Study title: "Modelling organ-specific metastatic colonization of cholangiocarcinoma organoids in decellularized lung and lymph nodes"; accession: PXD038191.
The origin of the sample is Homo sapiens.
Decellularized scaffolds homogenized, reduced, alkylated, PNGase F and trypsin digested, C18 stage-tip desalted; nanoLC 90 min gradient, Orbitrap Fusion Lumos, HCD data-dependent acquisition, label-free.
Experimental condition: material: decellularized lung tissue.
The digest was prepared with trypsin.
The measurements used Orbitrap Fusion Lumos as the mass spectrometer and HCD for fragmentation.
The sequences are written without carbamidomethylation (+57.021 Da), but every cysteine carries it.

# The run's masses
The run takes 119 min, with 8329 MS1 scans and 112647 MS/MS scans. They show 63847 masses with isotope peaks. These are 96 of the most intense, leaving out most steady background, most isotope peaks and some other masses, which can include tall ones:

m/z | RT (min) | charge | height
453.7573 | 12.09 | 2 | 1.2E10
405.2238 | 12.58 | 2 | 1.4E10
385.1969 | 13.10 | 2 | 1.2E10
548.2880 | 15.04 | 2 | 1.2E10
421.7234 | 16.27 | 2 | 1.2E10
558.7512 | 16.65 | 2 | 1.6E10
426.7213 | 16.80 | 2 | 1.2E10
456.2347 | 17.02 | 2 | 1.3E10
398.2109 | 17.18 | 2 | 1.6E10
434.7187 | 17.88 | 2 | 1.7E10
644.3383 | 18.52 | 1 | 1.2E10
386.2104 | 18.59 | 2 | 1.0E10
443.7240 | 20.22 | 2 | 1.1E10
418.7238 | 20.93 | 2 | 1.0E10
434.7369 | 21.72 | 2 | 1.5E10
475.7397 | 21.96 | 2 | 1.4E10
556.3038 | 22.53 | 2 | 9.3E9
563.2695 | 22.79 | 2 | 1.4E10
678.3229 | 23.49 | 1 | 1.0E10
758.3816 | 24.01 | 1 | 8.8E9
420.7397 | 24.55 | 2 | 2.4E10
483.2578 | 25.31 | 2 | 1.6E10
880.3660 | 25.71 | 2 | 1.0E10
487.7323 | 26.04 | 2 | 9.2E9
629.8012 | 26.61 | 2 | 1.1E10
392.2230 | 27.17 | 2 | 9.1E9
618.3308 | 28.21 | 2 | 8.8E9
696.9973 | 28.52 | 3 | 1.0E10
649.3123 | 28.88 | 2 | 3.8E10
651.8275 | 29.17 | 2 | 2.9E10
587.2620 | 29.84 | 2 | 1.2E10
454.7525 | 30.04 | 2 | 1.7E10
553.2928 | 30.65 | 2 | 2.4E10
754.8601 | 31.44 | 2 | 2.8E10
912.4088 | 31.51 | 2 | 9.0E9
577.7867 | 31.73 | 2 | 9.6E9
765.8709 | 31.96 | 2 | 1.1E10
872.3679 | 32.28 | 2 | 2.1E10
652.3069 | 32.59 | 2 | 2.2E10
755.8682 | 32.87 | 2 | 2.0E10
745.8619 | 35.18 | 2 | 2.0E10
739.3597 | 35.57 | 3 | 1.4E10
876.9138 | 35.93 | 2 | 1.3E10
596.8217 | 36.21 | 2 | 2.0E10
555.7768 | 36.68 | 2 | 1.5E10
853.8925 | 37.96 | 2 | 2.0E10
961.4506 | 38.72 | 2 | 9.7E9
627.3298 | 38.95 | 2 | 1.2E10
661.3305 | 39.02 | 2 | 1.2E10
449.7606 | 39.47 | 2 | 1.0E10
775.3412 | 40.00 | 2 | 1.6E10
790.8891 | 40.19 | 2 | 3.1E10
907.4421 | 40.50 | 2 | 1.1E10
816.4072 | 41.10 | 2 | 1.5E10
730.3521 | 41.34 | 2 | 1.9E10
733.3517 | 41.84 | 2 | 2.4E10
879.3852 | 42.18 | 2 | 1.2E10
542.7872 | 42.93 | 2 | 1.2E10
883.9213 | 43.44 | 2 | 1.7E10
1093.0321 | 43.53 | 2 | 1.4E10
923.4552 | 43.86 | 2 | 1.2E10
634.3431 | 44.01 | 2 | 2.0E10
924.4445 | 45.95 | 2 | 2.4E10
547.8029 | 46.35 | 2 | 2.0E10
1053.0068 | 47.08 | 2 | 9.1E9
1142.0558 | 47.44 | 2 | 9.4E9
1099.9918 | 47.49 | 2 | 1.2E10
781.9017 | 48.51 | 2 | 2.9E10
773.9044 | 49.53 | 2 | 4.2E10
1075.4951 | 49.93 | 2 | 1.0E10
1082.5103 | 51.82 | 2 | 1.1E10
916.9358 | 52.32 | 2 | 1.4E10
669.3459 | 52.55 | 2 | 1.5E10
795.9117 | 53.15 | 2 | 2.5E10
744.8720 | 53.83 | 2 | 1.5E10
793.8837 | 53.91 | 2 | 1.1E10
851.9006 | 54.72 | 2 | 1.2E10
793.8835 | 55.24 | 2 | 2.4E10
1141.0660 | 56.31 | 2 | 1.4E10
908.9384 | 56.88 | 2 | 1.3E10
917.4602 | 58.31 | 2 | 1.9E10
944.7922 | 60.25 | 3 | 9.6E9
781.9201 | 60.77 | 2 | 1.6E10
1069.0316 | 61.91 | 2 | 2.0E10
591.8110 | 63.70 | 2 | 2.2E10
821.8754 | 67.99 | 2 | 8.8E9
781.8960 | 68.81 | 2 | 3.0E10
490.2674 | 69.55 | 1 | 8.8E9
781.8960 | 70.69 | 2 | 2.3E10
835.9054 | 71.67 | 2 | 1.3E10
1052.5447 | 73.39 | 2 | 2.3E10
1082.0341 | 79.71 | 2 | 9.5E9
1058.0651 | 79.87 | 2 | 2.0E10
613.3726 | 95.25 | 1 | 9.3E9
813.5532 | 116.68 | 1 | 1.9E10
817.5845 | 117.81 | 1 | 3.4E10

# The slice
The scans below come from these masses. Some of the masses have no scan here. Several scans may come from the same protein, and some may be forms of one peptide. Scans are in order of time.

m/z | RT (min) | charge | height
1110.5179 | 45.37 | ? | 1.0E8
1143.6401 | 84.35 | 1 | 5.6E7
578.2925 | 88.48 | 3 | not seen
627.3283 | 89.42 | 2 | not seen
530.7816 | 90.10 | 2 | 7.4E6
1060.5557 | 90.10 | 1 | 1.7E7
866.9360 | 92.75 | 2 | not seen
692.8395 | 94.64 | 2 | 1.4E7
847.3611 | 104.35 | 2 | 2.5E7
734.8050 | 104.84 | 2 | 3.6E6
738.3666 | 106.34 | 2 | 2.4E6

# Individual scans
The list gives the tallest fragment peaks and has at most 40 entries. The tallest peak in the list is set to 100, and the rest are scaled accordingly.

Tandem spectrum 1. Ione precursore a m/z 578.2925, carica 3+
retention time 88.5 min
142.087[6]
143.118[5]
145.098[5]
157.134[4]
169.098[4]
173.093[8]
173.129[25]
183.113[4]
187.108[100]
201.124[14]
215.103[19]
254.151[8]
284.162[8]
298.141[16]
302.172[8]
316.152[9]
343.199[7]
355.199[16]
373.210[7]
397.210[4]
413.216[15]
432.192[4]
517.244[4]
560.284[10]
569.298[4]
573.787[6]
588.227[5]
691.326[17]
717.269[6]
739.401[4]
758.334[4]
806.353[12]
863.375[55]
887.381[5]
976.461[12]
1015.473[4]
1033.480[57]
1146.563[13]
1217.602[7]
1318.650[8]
Peak identities:
m/z 187.108: a2
m/z 1033.480: y9
m/z 863.375: y7
m/z 173.129: VT-CO internal
m/z 215.103: b2
m/z 691.326: y5
m/z 298.141: b3-H2O
m/z 413.216: y3
m/z 201.124: VT internal
m/z 1146.563: y10
m/z 806.353: y6
m/z 976.461: y8
m/z 560.284: y4
m/z 316.152: b3
m/z 173.093: TA internal
m/z 284.162: TVT-H2O internal
m/z 1318.650: y12
m/z 302.172: TVT internal
m/z 373.210: TVTA internal
m/z 343.199: TAIG internal
m/z 1217.602: y11
m/z 573.787: y10²⁺
m/z 145.098: TA-CO internal
m/z 569.298: b6-H2O
m/z 739.401: b8-H2O
m/z 183.113: VT-H2O internal
m/z 432.192: y7²⁺
m/z 397.210: b4-H2O
m/z 1015.473: y9-H2O
m/z 517.244: y9²⁺
Likeliest peptide: DVTVTAIGIGDMFHEK
Conf.: 99%
Source protein: Collagen alpha-2(VI) chain (COL6A2, P12110)

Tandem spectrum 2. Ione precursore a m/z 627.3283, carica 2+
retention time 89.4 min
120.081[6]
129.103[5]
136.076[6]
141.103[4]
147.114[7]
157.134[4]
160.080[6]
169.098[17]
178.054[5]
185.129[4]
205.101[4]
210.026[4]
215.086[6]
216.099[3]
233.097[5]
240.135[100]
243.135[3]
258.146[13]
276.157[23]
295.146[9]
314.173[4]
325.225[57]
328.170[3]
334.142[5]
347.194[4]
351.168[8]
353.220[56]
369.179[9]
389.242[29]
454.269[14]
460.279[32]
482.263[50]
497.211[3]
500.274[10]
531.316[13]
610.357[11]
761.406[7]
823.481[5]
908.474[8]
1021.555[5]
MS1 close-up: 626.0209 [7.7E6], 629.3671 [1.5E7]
Peak identities:
m/z 276.157: y2
m/z 258.146: y2-H2O
m/z 908.474: y8
m/z 147.114: y1
m/z 761.406: y7
m/z 120.081: Imm-F
m/z 215.086: b2-H2O
m/z 129.103: y1-H2O
m/z 1021.555: y9
m/z 233.097: b2
m/z 205.101: a2
m/z 347.194: y3
m/z 328.170: b3-H2O
Likeliest peptide: MTLFSDLVAEK
Conf.: 98%
Source protein: Collagen alpha-2(VI) chain (COL6A2, P12110)

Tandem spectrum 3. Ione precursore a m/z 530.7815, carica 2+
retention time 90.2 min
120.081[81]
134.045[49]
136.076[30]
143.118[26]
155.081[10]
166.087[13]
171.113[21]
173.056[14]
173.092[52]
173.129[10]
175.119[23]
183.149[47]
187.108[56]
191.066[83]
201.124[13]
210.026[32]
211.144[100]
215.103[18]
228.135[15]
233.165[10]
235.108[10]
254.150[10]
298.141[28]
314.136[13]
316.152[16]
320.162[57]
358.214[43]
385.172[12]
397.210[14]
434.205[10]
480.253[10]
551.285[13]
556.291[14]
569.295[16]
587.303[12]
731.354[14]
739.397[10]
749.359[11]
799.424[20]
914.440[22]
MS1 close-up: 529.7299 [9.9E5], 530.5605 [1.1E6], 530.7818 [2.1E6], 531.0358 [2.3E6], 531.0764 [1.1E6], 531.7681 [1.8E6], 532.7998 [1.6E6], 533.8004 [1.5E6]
Relative to scan 1, the neutral mass is about 672.31 Da lighter. Recurring here: scan 1's b2 and b3. Shifted by that mass: that scan's y6 to 134.045 (y1 here), y7 to 191.066 (y2 here).
Peak identities:
m/z 191.066: y2
m/z 187.108: a2
m/z 134.045: y1
m/z 298.141: b3-H2O
m/z 215.103: b2
m/z 569.295: b6-H2O
m/z 316.152: b3
m/z 228.135: GIG internal
m/z 397.210: b4-H2O
m/z 173.056: y2-H2O
m/z 587.303: b6
m/z 739.397: b8-H2O
Likeliest peptide: DVTVTAIGIGD
Conf.: 99%
Source protein: Collagen alpha-2(VI) chain (COL6A2, P12110)

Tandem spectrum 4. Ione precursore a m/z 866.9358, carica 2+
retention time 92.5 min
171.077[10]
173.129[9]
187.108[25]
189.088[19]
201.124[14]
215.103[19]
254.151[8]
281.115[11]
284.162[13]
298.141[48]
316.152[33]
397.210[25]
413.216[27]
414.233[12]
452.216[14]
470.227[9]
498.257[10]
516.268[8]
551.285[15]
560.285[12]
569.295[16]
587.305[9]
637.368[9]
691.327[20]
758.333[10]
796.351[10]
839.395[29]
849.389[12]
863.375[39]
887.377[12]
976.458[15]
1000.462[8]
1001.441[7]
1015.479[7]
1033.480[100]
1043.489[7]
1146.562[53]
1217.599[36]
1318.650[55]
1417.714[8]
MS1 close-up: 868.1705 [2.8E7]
The same neutral mass as scan 1, at another charge, but 4 min later. Recurring here: that scan's y4, y5, y7, y8, y9, y10, y11 and y12.
Peak identities:
m/z 1033.480: y9
m/z 1318.650: y12
m/z 1146.562: y10
m/z 298.141: b3-H2O
m/z 863.375: y7
m/z 1217.599: y11
m/z 316.152: b3
m/z 413.216: y3
m/z 187.108: a2
m/z 397.210: b4-H2O
m/z 691.327: y5
m/z 215.103: b2
m/z 569.295: b6-H2O
m/z 976.458: y8
m/z 201.124: VT internal
m/z 560.285: y4
m/z 498.257: b5-H2O
m/z 173.129: VT-CO internal
m/z 587.305: b6
m/z 1417.714: y13
m/z 516.268: b5
m/z 1015.479: y9-H2O
Likeliest peptide: DVTVTAIGIGDMFHEK
Conf.: 99%
Source protein: Collagen alpha-2(VI) chain (COL6A2, P12110)

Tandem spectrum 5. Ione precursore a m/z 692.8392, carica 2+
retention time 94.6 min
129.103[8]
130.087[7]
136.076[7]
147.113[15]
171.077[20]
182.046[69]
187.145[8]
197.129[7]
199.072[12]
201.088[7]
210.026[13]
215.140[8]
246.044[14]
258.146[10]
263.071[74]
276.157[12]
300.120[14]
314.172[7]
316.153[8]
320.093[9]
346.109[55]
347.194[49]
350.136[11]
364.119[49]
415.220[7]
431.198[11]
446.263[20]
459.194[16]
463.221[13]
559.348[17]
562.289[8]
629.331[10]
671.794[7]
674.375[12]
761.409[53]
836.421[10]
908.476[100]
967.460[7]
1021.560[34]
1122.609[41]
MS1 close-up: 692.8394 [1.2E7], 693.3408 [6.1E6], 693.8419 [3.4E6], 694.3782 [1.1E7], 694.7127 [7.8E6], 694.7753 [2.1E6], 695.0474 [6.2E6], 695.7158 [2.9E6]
Compared with scan 2, this peptide measures about 131.02 Da heavier. The peaks in common include scan 2's y1, y2, y3, y7, y8 and y9. Moved by the same mass: scan 2's b2 to 364.119 (b3 here).
Peak identities:
m/z 908.476: y8
m/z 263.071: b2
m/z 346.109: b3-H2O
m/z 761.409: y7
m/z 364.119: b3
m/z 347.194: y3
m/z 1122.609: y10
m/z 1021.560: y9
m/z 446.263: y4
m/z 559.348: y5
m/z 459.194: b4-H2O
m/z 147.113: y1
m/z 246.044: b2-NH3
m/z 300.120: b3-CH4SO
m/z 463.221: LFSD internal
m/z 199.072: b2-CH4SO
m/z 674.375: y6
m/z 276.157: y2
m/z 350.136: FSD internal
m/z 258.146: y2-H2O
m/z 316.153: SDL internal
m/z 187.145: TL-CO internal
m/z 215.140: TL internal
m/z 129.103: y1-H2O
m/z 197.129: TL-H2O internal
m/z 415.220: SDLV internal
m/z 201.088: AE internal
m/z 130.087: y1-NH3
Likeliest peptide: N[Deamidated]M[Oxidation]TLFSDLVAEK
Conf.: 99%
Source protein: Collagen alpha-2(VI) chain (COL6A2, P12110)

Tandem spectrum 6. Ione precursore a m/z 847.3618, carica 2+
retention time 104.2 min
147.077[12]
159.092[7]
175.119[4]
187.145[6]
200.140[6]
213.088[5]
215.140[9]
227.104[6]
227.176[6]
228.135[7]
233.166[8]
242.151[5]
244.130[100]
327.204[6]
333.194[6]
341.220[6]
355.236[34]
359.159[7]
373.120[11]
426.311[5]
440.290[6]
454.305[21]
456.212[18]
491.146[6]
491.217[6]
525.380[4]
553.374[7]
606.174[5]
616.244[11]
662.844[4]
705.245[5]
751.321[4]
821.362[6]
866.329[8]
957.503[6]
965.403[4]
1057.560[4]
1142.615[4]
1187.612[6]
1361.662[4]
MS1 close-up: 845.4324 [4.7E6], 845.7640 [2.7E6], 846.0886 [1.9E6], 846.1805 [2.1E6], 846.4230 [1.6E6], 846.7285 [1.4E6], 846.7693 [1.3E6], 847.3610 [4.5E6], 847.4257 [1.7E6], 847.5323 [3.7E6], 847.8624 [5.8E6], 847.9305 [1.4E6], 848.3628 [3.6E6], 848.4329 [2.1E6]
Peak identities:
m/z 244.130: y2
m/z 456.212: y4
m/z 147.077: y1
m/z 616.244: y5
m/z 373.120: CPD internal
m/z 233.166: a2
m/z 866.329: b7
m/z 359.159: y3
m/z 227.104: y2-NH3
m/z 491.146: DDME internal
m/z 491.217: b4
m/z 213.088: PD internal
m/z 965.403: b8
Likeliest peptide: FIDDMEDVLCPDPQ
Conf.: 99%
Source protein: Collagen alpha-2(VI) chain (COL6A2, P12110)

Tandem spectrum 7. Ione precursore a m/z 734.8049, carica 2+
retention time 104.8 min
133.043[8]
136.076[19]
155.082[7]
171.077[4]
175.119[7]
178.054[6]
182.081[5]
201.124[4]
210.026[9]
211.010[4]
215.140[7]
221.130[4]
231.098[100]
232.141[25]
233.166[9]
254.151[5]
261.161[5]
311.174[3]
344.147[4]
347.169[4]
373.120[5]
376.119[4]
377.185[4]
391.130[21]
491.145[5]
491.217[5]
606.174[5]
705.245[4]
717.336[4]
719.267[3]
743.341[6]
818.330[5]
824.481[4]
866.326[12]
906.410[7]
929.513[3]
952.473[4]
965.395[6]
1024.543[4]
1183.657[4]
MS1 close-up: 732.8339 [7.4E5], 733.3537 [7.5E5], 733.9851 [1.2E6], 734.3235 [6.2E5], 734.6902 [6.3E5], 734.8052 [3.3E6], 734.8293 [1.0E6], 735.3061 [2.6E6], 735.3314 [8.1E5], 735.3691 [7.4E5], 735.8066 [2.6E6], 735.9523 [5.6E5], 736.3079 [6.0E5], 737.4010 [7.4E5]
Compared with scan 6, the neutral mass is about 225.11 Da lighter. The peaks in common include scan 6's b4, b7 and b8. Moved by the same mass: scan 6's y4 to 231.098 (y2 here), y5 to 391.130 (y3 here).
Peak identities:
m/z 231.098: y2
m/z 391.130: y3
m/z 866.326: b7
m/z 233.166: a2
m/z 133.043: Imm-C(cam)
m/z 965.395: b8
m/z 491.145: DDME internal
m/z 373.120: y3-H2O
m/z 491.217: b4
m/z 261.161: b2
m/z 376.119: DME internal
m/z 344.147: IDD internal
Likeliest peptide: FIDDMEDVLCPD
Conf.: 99%
Source protein: Collagen alpha-2(VI) chain (COL6A2, P12110)

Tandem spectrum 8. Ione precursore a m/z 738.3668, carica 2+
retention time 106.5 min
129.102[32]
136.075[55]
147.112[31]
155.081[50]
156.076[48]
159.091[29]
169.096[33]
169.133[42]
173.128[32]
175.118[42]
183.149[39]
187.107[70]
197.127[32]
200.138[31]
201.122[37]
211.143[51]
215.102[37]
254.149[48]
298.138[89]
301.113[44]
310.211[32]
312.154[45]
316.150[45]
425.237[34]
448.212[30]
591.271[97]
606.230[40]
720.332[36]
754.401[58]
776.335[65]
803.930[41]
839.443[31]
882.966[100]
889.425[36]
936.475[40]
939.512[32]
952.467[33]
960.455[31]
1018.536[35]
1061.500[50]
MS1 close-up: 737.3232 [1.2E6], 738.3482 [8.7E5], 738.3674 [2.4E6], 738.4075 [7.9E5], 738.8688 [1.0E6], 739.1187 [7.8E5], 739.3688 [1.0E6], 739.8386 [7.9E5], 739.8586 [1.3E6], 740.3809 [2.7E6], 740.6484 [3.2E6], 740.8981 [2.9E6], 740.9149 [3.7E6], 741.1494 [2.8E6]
Against scan 1, this peptide measures about 257.14 Da lighter. Shared peaks include that scan's b2 and b3. Shifted by that mass: that scan's y3 to 156.076 (y1 here), y7 to 606.230 (y5 here), y9 to 776.335 (y7 here), y10 to 889.425 (y8 here), y11 to 960.455 (y9 here).
Peak identities:
m/z 298.138: b3-H2O
m/z 187.107: a2
m/z 776.335: y7
m/z 1061.500: y10
m/z 156.076: y1
m/z 316.150: b3
m/z 606.230: y5
m/z 215.102: b2
m/z 889.425: y8
m/z 960.455: y9
Likeliest peptide: DVTVTAIGIGDMFH
Conf.: 99%
Source protein: Collagen alpha-2(VI) chain (COL6A2, P12110)

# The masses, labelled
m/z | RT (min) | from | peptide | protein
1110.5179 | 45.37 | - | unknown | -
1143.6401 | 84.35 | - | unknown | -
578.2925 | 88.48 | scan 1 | DVTVTAIGIGDMFHEK | COL6A2
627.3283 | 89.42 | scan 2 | MTLFSDLVAEK | COL6A2
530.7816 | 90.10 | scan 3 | DVTVTAIGIGD | COL6A2
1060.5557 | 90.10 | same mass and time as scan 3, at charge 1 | DVTVTAIGIGD | COL6A2
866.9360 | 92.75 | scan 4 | DVTVTAIGIGDMFHEK | COL6A2
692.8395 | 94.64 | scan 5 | N[Deamidated]M[Oxidation]TLFSDLVAEK | COL6A2
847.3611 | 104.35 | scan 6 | FIDDMEDVLCPDPQ | COL6A2
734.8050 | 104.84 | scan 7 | FIDDMEDVLCPD | COL6A2
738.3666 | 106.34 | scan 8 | DVTVTAIGIGDMFH | COL6A2

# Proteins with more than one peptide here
- Scans 1, 2, 3, 4, 5, 6, 7 and 8: 7 peptides of Collagen alpha-2(VI) chain (COL6A2, P12110). These scans cover residues 751-766 and 785-810 of its 1019 residues.